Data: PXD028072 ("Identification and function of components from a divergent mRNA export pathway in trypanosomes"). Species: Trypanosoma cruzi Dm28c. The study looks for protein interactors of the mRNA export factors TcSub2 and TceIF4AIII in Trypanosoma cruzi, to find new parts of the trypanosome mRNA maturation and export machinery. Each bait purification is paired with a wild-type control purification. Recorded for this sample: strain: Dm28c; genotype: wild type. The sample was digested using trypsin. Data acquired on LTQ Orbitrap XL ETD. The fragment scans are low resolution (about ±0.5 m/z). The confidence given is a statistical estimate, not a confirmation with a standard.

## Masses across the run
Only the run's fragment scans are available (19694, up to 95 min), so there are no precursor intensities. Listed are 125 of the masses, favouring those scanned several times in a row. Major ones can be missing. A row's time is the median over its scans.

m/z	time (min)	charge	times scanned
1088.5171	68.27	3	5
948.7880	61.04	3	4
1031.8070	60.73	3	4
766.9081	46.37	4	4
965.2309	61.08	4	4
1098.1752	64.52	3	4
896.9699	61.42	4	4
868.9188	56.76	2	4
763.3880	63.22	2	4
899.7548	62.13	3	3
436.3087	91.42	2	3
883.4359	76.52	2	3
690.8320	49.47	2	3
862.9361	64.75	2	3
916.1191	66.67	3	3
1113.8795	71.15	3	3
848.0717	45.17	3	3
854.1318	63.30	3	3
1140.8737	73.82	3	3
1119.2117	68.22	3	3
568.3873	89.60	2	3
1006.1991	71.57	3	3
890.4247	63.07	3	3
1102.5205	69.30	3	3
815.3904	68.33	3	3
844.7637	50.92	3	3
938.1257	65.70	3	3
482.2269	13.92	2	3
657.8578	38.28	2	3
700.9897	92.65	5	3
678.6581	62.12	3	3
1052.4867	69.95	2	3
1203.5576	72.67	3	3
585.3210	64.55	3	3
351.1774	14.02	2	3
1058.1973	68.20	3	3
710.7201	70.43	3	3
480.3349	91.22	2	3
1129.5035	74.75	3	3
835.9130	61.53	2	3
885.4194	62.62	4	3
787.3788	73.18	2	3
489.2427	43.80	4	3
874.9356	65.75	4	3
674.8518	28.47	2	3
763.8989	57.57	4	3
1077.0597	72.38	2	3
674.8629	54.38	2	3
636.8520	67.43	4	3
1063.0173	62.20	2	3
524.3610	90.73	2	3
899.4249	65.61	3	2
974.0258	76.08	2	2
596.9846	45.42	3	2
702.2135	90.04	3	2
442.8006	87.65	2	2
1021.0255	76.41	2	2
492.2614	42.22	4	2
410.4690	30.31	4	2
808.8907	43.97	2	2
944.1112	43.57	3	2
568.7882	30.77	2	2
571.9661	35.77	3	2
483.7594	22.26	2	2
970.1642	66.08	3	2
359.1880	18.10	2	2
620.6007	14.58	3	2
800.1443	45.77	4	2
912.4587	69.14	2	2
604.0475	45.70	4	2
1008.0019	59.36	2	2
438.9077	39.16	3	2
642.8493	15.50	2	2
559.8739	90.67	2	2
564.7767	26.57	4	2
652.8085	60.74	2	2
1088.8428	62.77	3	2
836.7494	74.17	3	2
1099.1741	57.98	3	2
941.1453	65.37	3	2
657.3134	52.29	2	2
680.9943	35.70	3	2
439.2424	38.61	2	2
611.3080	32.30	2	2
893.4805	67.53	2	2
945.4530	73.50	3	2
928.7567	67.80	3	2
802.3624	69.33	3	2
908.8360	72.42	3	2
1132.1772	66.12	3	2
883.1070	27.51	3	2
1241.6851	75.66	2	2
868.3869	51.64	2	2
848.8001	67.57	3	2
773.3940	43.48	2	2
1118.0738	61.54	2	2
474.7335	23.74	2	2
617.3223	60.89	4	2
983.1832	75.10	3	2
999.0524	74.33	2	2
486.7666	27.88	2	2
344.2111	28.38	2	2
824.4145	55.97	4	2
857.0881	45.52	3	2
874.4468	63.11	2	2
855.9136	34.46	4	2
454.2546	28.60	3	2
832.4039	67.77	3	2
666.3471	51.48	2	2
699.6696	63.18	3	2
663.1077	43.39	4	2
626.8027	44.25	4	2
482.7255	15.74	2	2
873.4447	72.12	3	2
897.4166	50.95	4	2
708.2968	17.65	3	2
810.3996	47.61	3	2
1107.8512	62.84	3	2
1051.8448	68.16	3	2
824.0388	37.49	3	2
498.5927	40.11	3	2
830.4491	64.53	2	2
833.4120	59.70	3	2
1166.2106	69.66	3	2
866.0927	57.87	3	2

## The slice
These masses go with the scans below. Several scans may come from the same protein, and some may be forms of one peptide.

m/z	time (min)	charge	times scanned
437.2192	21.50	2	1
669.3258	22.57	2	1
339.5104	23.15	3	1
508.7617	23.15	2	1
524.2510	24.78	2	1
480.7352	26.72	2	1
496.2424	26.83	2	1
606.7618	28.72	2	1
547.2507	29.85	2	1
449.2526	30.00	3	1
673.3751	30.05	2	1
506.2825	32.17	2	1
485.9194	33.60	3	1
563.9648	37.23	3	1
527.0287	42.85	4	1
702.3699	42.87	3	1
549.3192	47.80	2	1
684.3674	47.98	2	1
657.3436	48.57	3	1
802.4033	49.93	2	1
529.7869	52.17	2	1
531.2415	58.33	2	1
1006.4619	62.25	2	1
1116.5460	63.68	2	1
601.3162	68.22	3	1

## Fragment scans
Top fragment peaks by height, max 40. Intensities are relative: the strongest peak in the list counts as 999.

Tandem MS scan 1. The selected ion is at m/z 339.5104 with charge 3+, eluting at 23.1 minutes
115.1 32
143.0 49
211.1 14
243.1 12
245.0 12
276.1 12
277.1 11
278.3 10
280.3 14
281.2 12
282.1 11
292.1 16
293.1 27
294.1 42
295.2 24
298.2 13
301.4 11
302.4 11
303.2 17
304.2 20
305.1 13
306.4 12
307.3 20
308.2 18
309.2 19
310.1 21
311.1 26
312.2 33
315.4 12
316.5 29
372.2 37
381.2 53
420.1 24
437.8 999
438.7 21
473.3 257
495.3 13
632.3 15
Ions assigned:
381.2  y6^2
437.8  y7^2 +L
473.3  y8^2 +A
143.0  b2 +AA
372.2  y6-18^2
115.1  a2
ID: AALEHYQGK 99%
Protein: Uncharacterized protein (TCDM_02643, V5BQQ6)

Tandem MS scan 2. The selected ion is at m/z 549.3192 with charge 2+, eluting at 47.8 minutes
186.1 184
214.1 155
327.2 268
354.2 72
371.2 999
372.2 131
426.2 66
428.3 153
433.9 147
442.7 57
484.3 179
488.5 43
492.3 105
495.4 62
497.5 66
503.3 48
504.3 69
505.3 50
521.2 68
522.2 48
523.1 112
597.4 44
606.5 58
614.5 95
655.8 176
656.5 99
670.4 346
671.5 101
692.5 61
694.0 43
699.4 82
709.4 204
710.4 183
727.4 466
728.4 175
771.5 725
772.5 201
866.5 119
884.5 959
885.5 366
Ions assigned:
371.2  y3 +PVR
484.3  y4 +I
670.4  y6 +EG
771.5  y7 +T
884.5  y8 +L
442.7  y8^2
492.3  y9^2 +V
214.1  b2 +NV
327.2  b3 +L
428.3  b4 +T
614.5  b6 +EG
727.4  b7 +I
354.2  y3-17
866.5  y8-18
433.9  y8-18^2
597.4  b6-17
709.4  b7-18
186.1  a2
699.4  a7
372.2  y3 iso1
671.5  y6 iso1
728.4  b7 iso1
772.5  y7 iso1
885.5  y8 iso1
ID: NVLTEGIPVR 99%
Protein: Uncharacterized protein (TCDM_02643, V5BQQ6)

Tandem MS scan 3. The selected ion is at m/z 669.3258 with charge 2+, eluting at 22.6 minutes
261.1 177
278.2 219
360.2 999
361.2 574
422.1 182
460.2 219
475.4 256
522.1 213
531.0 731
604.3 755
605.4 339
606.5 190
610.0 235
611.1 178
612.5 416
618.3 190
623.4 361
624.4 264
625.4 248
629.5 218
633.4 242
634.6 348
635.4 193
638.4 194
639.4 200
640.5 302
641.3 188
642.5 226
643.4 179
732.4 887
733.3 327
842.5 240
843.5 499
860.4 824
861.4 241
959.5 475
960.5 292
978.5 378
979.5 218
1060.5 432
Ions assigned:
360.2  y3 +QGR
475.4  y4 +D
604.3  y5 +E
732.4  y6 +K
860.4  y7 +Q
959.5  y8 +V
1060.5  y9 +T
531.0  y9^2
612.5  y10^2 +Y
278.2  b2 +NY
978.5  b8
842.5  y7-18
261.1  b2-17
460.2  b4-18
605.4  y5 iso1
733.3  y6 iso1
861.4  y7 iso1
979.5  b8 iso1
ID: NYTVQKEDQGR 99%
Protein: Uncharacterized protein (TCDM_02643, V5BQQ6)

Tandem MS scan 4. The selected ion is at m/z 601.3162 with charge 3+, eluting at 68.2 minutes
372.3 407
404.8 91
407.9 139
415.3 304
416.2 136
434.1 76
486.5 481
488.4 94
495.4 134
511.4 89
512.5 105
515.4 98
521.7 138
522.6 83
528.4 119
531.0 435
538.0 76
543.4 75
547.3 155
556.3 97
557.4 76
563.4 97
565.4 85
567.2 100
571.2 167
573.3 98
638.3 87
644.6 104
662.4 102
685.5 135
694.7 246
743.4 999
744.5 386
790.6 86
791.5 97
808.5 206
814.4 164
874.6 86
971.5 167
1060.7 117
Ions assigned:
415.3  y4
528.4  y5 +L
521.7  y10^2
571.2  y11^2 +V
644.6  y12^2 +F
515.4  b6
662.4  b7 +F
874.6  b9 +VL
1060.7  b11 +EG
531.0  b11^2
638.3  b13^2 +DV
694.7  b14^2 +L
511.4  y5-17
512.5  y10-18^2
685.5  b14-18^2
ID: GASDALFVLEGDVLPGNK 90%
Protein: Present in the outer mitochondrial membrane proteome 7 (TCDM_00183, V5DUQ9)

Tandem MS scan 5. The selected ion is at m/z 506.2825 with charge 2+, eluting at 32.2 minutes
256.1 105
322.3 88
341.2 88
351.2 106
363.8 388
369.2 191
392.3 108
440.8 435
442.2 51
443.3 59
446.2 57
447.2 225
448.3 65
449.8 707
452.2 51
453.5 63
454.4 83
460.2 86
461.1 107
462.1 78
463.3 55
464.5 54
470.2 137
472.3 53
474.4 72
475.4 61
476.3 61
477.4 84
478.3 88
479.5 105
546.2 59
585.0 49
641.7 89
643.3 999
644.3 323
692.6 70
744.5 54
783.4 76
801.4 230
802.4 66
Ions assigned:
447.2  y4
546.2  y5 +V
643.3  y6 +P
322.3  y6^2
744.5  y7 +T
801.4  y8 +G
449.8  y9^2 +P
369.2  b4
363.8  y7-18^2
783.4  y8-18
392.3  y8-18^2
440.8  y9-18^2
351.2  b4-18
341.2  a4
644.3  y6 iso1
802.4  y8 iso1
ID: LPGTPVGSQR 99%
Protein: Present in the outer mitochondrial membrane proteome 7 (TCDM_00183, V5DUQ9)

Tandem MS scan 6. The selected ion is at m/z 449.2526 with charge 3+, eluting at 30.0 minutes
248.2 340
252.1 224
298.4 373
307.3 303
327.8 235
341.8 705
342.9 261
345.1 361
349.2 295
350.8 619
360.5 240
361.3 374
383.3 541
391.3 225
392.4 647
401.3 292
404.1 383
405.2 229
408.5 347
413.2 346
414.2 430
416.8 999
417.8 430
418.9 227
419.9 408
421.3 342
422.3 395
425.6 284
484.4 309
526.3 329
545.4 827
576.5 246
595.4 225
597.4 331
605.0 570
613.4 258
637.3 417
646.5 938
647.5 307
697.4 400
Ions assigned:
248.2  y2 +TK
361.3  y3 +L
545.4  y5 +LA
646.5  y6 +T
526.3  b5
613.4  b6 +S
307.3  b6^2
350.8  b7^2 +S
401.3  b8^2 +T
647.5  y6 iso1
ID: TGRPNSSTLALTK 99%
Protein: Uncharacterized protein (TCDM_02643, V5BQQ6)

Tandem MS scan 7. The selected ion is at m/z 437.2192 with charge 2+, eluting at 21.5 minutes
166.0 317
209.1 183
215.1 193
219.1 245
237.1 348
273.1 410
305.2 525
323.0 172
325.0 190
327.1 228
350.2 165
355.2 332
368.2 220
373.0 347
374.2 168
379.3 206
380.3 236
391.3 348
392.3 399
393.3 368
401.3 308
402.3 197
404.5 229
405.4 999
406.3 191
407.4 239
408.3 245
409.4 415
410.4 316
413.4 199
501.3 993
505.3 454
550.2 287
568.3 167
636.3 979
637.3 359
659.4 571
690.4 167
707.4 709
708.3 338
Ions assigned:
404.5  y4
501.3  y5 +P
659.4  y7 +GT
215.1  b2 +VD
373.0  b4 +GT
ID: VDGTPGEAK 60%
Protein: Uncharacterized protein (TCDM_02643, V5BQQ6), if the peptide is right

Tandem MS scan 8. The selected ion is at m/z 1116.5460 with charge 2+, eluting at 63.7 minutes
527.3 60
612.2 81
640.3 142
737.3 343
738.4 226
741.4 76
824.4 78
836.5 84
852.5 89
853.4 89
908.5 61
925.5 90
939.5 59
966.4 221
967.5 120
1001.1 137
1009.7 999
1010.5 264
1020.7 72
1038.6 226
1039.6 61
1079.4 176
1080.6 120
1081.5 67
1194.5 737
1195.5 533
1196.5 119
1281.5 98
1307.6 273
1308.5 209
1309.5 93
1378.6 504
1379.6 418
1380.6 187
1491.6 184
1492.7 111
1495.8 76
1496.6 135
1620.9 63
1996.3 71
Ions assigned:
640.3  y5
737.3  y6 +P
852.5  y7 +D
966.4  y8 +N
1079.4  y9 +I
1194.5  y10 +D
1307.6  y11 +I
1378.6  y12 +A
1491.6  y13 +I
1620.9  y14 +E
1009.7  y18^2
612.2  b6
741.4  b7 +E
925.5  b9 +IA
1038.6  b10 +I
1495.8  b14
836.5  b8-18
908.5  b9-17
1020.7  b10-18
967.5  y8 iso1
1039.6  b10 iso1
1080.6  y9 iso1
1195.5  y10 iso1
1308.5  y11 iso1
1379.6  y12 iso1
1492.7  y13 iso1
ID: ITPDGQEIAIDINDPWSGYK 99%
Protein: Uncharacterized protein (TCDM_02643, V5BQQ6)

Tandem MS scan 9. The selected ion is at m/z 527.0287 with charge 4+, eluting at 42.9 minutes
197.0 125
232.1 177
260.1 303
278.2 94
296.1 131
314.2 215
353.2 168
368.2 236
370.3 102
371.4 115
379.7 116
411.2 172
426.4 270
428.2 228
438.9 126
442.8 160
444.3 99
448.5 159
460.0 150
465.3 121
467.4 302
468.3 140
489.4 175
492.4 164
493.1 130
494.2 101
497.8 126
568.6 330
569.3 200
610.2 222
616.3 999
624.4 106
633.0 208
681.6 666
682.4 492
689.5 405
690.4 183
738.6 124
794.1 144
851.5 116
Ions assigned:
851.5  y7
426.4  y7^2
379.7  y10^3 +PST
738.6  y13^2 +PIE
232.1  a2
260.1  y2 or b2
568.6  y10^2 or b10-18^2
616.3  y16^3 or b16^3
ID: C(cam)VLEKPIEPSTPEIHDLK 90%
Protein: Uncharacterized protein (TCDM_02643, V5BQQ6)

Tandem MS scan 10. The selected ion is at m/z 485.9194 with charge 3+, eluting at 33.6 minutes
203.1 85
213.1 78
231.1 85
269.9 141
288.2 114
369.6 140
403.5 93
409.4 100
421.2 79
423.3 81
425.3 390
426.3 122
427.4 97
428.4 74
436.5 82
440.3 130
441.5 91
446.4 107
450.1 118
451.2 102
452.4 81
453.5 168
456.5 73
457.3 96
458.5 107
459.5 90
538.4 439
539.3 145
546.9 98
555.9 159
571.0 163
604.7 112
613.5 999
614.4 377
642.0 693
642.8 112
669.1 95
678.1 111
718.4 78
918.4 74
Ions assigned:
288.2  y2 +IR
425.3  y3 +H
538.4  y4 +L
269.9  y4^2
369.6  y6^2 +TV
555.9  y9^2 +EKD
613.5  y10^2 +D
409.4  y10^3
678.1  y11^2 +E
231.1  b2 +TE
718.4  b6
918.4  b8 +TV
203.1  a2
426.3  y3 iso1
539.3  y4 iso1
ID: TEDEKDTVLHIR 99%
Protein: Uncharacterized protein (TCDM_02643, V5BQQ6)

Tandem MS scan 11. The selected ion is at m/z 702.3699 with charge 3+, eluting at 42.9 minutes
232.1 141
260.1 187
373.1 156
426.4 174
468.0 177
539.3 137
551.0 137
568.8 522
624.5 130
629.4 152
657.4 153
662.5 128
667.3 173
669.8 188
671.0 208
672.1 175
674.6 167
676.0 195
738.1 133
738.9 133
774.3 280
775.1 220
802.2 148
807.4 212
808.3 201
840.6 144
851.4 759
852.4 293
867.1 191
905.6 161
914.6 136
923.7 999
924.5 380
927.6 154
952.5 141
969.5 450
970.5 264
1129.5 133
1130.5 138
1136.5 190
Ions assigned:
260.1  y2 +LK
851.4  y7
426.4  y7^2
952.5  y8 +T
1136.5  y10 +PS
568.8  y10^2
867.1  y15^2
373.1  b3 +C(cam)VL
969.5  b8
667.3  b12-18^2
232.1  a2
914.6  b16-18^2 or y16-18^2
923.7  y16^2 or b16^2
852.4  y7 iso1
970.5  b8 iso1
ID: C(cam)VLEKPIEPSTPEIHDLK 99%
Protein: Uncharacterized protein (TCDM_02643, V5BQQ6)

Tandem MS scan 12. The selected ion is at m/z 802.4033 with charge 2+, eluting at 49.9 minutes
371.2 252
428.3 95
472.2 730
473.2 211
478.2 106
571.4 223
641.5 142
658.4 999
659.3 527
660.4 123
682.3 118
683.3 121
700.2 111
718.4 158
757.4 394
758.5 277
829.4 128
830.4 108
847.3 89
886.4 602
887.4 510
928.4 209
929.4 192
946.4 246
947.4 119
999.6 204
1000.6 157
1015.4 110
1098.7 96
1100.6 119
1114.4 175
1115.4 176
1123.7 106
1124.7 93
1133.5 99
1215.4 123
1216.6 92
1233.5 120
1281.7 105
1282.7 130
Ions assigned:
371.2  y3 +PVR
472.2  y4 +T
571.4  y5 +V
658.4  y6 +S
757.4  y7 +V
886.4  y8 +E
999.6  y9 +I
1100.6  y10 +T
718.4  b6
847.3  b7 +E
946.4  b8 +V
1233.5  b11 +SVT
700.2  b6-18
829.4  b7-18
928.4  b8-18
1015.4  b9-18
1114.4  b10-18
1215.4  b11-18
473.2  y4 iso1
659.3  y6 iso1
947.4  b8 iso1
1000.6  y9 iso1
ID: EVDC(cam)TIEVSVTPVR 99%
Protein: Uncharacterized protein (TCDM_02643, V5BQQ6)

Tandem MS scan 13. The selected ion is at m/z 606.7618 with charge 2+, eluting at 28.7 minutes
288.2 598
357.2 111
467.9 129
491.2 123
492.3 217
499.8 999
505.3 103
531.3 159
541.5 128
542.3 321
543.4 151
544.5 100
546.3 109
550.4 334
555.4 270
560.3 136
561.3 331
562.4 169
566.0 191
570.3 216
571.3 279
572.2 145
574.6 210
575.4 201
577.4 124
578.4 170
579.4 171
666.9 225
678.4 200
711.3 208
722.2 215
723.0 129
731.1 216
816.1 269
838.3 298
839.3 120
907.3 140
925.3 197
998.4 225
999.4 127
Ions assigned:
288.2  y2 +IR
531.3  y4 +QD
678.4  y5 +M(ox)
838.3  y6 +C(cam)
998.4  y7 +C(cam)
499.8  y7^2
550.4  y8^2 +T
925.3  b7
357.2  b3-18
907.3  b7-18
839.3  y6 iso1
999.4  y7 iso1
ID: LTC(cam)C(cam)M(ox)QDIR 99%
Protein: Uncharacterized protein (TCDM_02643, V5BQQ6)

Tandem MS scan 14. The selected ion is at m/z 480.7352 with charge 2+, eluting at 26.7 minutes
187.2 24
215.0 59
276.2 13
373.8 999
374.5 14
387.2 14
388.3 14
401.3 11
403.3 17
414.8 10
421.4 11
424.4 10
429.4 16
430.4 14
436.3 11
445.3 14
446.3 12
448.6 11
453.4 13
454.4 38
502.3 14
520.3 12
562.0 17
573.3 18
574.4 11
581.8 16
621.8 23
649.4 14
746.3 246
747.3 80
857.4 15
Ions assigned:
746.3  y6
373.8  y6^2
215.0  b2 +LT
187.2  a2
747.3  y6 iso1
ID: LTPEDETR 95%
Protein: Uncharacterized protein (TCDM_02643, V5BQQ6)

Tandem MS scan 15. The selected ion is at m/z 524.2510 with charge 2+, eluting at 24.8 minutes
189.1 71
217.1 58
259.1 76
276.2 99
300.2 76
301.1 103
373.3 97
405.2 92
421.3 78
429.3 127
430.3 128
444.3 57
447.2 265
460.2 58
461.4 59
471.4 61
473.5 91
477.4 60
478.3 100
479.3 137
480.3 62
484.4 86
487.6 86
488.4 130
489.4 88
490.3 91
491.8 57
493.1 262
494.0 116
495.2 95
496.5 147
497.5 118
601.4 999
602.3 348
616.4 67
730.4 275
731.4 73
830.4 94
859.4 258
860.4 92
Ions assigned:
276.2  y2 +TR
405.2  y3 +E
601.4  y5 +PV
730.4  y6 +E
859.4  y7 +E
430.3  y7^2
189.1  b2 +TS
447.2  b4 +EE
259.1  y2-17
421.3  y7-18^2
300.2  b3-18
429.3  b4-18
301.1  y5^2 or b3-17
602.3  y5 iso1
731.4  y6 iso1
860.4  y7 iso1
ID: TSEEPVETR 99%
Protein: Uncharacterized protein (TCDM_02643, V5BQQ6)

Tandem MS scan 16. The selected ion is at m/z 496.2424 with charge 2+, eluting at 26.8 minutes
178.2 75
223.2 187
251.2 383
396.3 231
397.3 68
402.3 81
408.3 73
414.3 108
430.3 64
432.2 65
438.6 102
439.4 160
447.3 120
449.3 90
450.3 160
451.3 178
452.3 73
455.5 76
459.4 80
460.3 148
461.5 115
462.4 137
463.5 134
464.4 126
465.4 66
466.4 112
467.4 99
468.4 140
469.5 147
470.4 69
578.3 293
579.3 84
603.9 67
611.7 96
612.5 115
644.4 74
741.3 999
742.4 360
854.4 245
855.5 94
Ions assigned:
447.3  y4
578.3  y5 +M
741.3  y6 +Y
854.4  y7 +L
251.2  b2 +HL
414.3  b3 +Y
430.3  y4-17
396.3  b3-18
223.2  a2
397.3  b3-18 iso1
579.3  y5 iso1
742.4  y6 iso1
855.5  y7 iso1
ID: HLYMTGNR 99%
Protein: Uncharacterized protein (TCDM_02643, V5BQQ6)

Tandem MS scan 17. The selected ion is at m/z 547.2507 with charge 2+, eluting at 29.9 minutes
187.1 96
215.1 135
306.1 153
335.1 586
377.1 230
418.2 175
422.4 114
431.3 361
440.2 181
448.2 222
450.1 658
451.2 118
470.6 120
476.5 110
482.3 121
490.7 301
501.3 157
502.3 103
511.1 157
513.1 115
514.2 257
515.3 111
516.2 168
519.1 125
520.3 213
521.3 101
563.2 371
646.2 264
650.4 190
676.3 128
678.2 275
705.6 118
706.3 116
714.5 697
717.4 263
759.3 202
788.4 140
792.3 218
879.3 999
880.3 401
Ions assigned:
335.1  y2 +C(cam)R
450.1  y3 +D
563.2  y4 +I
678.2  y5 +D
792.3  y6 +N
879.3  y7 +S
440.2  y7^2
490.7  y8^2 +T
215.1  b2 +LT
759.3  b7
431.3  y7-18^2
514.2  b5-17
187.1  a2
451.2  y3 iso1
515.3  b5-17 iso1
880.3  y7 iso1
ID: LTSNDIDC(cam)R 99%
Protein: Uncharacterized protein (TCDM_02643, V5BQQ6)

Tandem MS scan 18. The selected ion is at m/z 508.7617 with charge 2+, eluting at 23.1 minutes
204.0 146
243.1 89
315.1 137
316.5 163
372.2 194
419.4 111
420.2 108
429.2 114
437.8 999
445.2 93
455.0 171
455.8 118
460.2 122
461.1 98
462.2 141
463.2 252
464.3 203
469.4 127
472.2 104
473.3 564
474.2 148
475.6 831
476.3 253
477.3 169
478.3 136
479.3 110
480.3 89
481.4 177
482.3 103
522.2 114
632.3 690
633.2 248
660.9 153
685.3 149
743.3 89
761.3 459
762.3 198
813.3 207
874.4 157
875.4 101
Ions assigned:
204.0  y2 +GK
632.3  y5 +HYQ
761.3  y6 +E
874.4  y7 +L
437.8  y7^2
473.3  y8^2 +A
522.2  b5
685.3  b6 +Y
813.3  b7 +Q
315.1  y3-17
743.3  y6-18
633.2  y5 iso1
762.3  y6 iso1
875.4  y7 iso1
ID: AALEHYQGK 99%
Protein: Uncharacterized protein (TCDM_02643, V5BQQ6)

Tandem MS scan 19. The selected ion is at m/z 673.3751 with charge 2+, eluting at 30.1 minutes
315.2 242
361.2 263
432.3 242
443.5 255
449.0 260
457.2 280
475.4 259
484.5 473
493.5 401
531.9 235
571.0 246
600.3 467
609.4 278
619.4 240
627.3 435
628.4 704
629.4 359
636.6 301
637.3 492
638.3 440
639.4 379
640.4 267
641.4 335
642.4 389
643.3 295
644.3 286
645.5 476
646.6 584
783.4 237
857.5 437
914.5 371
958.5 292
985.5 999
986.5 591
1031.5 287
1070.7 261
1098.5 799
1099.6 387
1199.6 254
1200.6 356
Ions assigned:
361.2  y3 +LTK
432.3  y4 +A
646.6  y6 +TL
1031.5  y10
315.2  b3 +TGR
914.5  b9
985.5  b10 +A
493.5  b10^2
1098.5  b11 +L
1199.6  b12 +T
600.3  b12^2
783.4  b8-18
986.5  b10 iso1
1099.6  b11 iso1
ID: TGRPNSSTLALTK 99%
Protein: Uncharacterized protein (TCDM_02643, V5BQQ6)

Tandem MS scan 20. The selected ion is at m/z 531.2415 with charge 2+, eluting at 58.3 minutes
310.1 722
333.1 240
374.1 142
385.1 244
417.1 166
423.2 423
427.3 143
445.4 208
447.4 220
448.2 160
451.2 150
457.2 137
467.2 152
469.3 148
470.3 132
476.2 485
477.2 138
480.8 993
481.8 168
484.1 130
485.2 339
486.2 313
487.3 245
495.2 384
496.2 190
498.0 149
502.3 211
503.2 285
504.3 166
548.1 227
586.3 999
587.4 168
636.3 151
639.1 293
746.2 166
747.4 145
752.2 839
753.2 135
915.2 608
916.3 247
Ions assigned:
310.1  y2 +YK
423.2  y3 +I
586.3  y4 +Y
746.2  y5 +C(cam)
447.4  y6^2 +F
476.2  b4
639.1  b5 +Y
752.2  b6 +I
477.2  b4 iso1
587.4  y4 iso1
753.2  b6 iso1
ID: (pyro)-QGFC(cam)YIYK 99%
Protein: Uncharacterized protein (TCDM_02643, V5BQQ6)

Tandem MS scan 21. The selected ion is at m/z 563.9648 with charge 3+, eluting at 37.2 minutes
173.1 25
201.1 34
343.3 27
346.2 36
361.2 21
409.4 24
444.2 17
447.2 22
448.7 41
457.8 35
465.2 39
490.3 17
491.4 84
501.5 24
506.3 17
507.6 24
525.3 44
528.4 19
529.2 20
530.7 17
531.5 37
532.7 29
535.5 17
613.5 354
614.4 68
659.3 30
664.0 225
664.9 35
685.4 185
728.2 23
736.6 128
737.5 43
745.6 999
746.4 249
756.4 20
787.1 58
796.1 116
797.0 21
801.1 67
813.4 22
Ions assigned:
501.5  y5
659.3  y7 +GT
613.5  y12^2
664.0  y13^2 +T
745.6  y14^2 +Y
796.1  y15^2 +T
465.2  b4
491.4  y14-18^3
346.2  b3-18
447.2  b4-18
173.1  a2
736.6  y14-18^2 or b14^2
ID: VTYTPVRVDGTPGEAK 99%
Protein: Uncharacterized protein (TCDM_02643, V5BQQ6)

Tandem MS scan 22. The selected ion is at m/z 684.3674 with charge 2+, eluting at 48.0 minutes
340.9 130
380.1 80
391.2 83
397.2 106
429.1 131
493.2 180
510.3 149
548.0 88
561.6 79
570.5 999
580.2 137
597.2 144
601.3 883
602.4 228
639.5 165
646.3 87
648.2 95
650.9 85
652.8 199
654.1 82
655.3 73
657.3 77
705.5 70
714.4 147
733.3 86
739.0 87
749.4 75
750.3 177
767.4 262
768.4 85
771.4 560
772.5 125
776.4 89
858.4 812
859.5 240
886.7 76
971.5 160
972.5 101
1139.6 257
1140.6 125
Ions assigned:
391.2  y3 +SER
601.3  y5 +PI
714.4  y6 +L
771.4  y7 +G
858.4  y8 +S
971.5  y9 +L
1139.6  y11 +PA
570.5  y11^2
397.2  b4
510.3  b5 +L
597.2  b6 +S
767.4  b8 +GL
561.6  y11-18^2
380.1  b4-17
493.2  b5-17
580.2  b6-17
749.4  b8-18
750.3  b8-17
602.4  y5 iso1
768.4  b8 iso1
772.5  y7 iso1
859.5  y8 iso1
972.5  y9 iso1
1140.6  y11 iso1
ID: NNPALSGLPISER 99%
Protein: Putative kinetoplast DNA-associated protein (C3747_33g1094c, A0A2V2X4B3)

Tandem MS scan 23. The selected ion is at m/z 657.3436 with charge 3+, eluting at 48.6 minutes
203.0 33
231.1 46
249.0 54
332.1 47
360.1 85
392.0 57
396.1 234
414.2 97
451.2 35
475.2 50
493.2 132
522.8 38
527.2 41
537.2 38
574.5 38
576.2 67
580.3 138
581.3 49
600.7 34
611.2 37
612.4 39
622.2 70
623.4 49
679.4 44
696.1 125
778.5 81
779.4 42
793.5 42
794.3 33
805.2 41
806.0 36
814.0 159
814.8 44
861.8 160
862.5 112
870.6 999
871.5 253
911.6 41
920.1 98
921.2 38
Ions assigned:
451.2  y3 +YIR
580.3  y4 +E
679.4  y5 +V
793.5  y6 +N
778.5  y13^2
814.0  y14^2 +A
870.6  y15^2 +L
920.1  y16^2 +V
231.1  b2 +MV
696.1  b13^2
861.8  y15-18^2
581.3  y4 iso1
ID: MVLAAHPLQTDNVEYIR 99%
Protein: Clathrin heavy chain (TCDM_14166, V5DR87)

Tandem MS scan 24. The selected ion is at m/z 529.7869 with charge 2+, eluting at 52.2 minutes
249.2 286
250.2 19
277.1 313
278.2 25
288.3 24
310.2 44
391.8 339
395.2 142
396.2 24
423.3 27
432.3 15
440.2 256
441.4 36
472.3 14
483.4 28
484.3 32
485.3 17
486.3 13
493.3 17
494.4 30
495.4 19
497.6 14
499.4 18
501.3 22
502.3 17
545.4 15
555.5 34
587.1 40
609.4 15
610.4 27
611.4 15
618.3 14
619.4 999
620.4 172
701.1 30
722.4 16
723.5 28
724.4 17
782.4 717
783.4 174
Ions assigned:
423.3  y3 +TFR
619.4  y5 +PV
310.2  y5^2
782.4  y6 +Y
391.8  y6^2
277.1  b2 +YL
440.2  b3 +Y
249.2  a2
441.4  b3 iso1
620.4  y5 iso1
783.4  y6 iso1
ID: YLYPVTFR 90%
Protein: Uncharacterized protein (TCDM_02643, V5BQQ6)

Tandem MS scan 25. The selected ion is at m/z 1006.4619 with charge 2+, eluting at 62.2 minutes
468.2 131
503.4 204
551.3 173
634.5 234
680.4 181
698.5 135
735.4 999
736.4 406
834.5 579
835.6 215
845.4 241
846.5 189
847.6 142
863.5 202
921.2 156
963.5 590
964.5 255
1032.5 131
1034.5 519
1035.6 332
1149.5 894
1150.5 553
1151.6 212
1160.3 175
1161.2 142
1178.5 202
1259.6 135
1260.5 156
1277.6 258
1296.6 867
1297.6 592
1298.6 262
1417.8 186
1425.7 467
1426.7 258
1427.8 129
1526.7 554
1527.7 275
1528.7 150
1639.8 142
Ions assigned:
503.4  y4
634.5  y5 +M
735.4  y6 +T
834.5  y7 +V
963.5  y8 +E
1034.5  y9 +A
1149.5  y10 +D
1296.6  y11 +F
1425.7  y12 +E
1526.7  y13 +T
1639.8  y14 +L
863.5  b7
1178.5  b10 +DAE
1277.6  b11 +V
468.2  b4-18
698.5  b6-18
845.4  b7-18
1032.5  b9-17
1259.6  b11-18
1260.5  b11-17
736.4  y6 iso1
835.6  y7 iso1
964.5  y8 iso1
1035.6  y9 iso1
1150.5  y10 iso1
1297.6  y11 iso1
1426.7  y12 iso1
1527.7  y13 iso1
ID: ENELTEFDAEVTMENLK 99%
Protein: Uncharacterized protein (TCDM_02643, V5BQQ6)

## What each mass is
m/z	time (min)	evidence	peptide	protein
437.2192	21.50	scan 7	VDGTPGEAK (uncertain)	Uncharacterized protein (V5BQQ6), if the peptide is right
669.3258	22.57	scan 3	NYTVQKEDQGR	Uncharacterized protein (V5BQQ6)
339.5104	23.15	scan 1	AALEHYQGK	Uncharacterized protein (V5BQQ6)
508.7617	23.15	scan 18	AALEHYQGK	Uncharacterized protein (V5BQQ6)
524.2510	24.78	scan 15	TSEEPVETR	Uncharacterized protein (V5BQQ6)
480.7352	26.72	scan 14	LTPEDETR	Uncharacterized protein (V5BQQ6)
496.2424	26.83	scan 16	HLYMTGNR	Uncharacterized protein (V5BQQ6)
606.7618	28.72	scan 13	LTC(cam)C(cam)M(ox)QDIR	Uncharacterized protein (V5BQQ6)
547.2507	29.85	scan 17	LTSNDIDC(cam)R	Uncharacterized protein (V5BQQ6)
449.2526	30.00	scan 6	TGRPNSSTLALTK	Uncharacterized protein (V5BQQ6)
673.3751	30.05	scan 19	TGRPNSSTLALTK	Uncharacterized protein (V5BQQ6)
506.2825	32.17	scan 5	LPGTPVGSQR	Present in the outer mitochondrial membrane proteome 7 (V5DUQ9)
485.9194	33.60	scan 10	TEDEKDTVLHIR	Uncharacterized protein (V5BQQ6)
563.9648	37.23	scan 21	VTYTPVRVDGTPGEAK	Uncharacterized protein (V5BQQ6)
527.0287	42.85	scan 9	C(cam)VLEKPIEPSTPEIHDLK	Uncharacterized protein (V5BQQ6)
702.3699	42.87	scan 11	C(cam)VLEKPIEPSTPEIHDLK	Uncharacterized protein (V5BQQ6)
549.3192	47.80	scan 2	NVLTEGIPVR	Uncharacterized protein (V5BQQ6)
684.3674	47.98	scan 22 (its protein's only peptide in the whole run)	NNPALSGLPISER	Putative kinetoplast DNA-associated protein (A0A2V2X4B3) (rests on one peptide)
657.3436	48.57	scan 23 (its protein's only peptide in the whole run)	MVLAAHPLQTDNVEYIR	Clathrin heavy chain (V5DR87) (rests on one peptide)
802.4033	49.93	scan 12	EVDC(cam)TIEVSVTPVR	Uncharacterized protein (V5BQQ6)
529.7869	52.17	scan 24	YLYPVTFR	Uncharacterized protein (V5BQQ6)
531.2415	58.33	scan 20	(pyro)-QGFC(cam)YIYK	Uncharacterized protein (V5BQQ6)
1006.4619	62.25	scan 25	ENELTEFDAEVTMENLK	Uncharacterized protein (V5BQQ6)
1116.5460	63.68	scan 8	ITPDGQEIAIDINDPWSGYK	Uncharacterized protein (V5BQQ6)
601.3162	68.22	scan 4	GASDALFVLEGDVLPGNK	Present in the outer mitochondrial membrane proteome 7 (V5DUQ9)

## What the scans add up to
- Scans 1, 2, 3, 6, 8, 9, 10, 11, 12, 13, 14, 15, 16, 17, 18, 19, 20, 21, 24 and 25: 17 peptides of Uncharacterized protein (TCDM_02643, V5BQQ6). These scans cover residues 47-63, 87-94, 193-201, 245-271, 285-292, 361-368, 375-386, 484-512, 628-645, 686-698, 700-713, 789-799, 803-818 and 841-849 of its 914 residues. Scan 7 may belong here too.
- Scans 4 and 5: 2 peptides of Present in the outer mitochondrial membrane proteome 7 (TCDM_00183, V5DUQ9). These scans cover residues 236-245 and 282-299 of its 470 residues.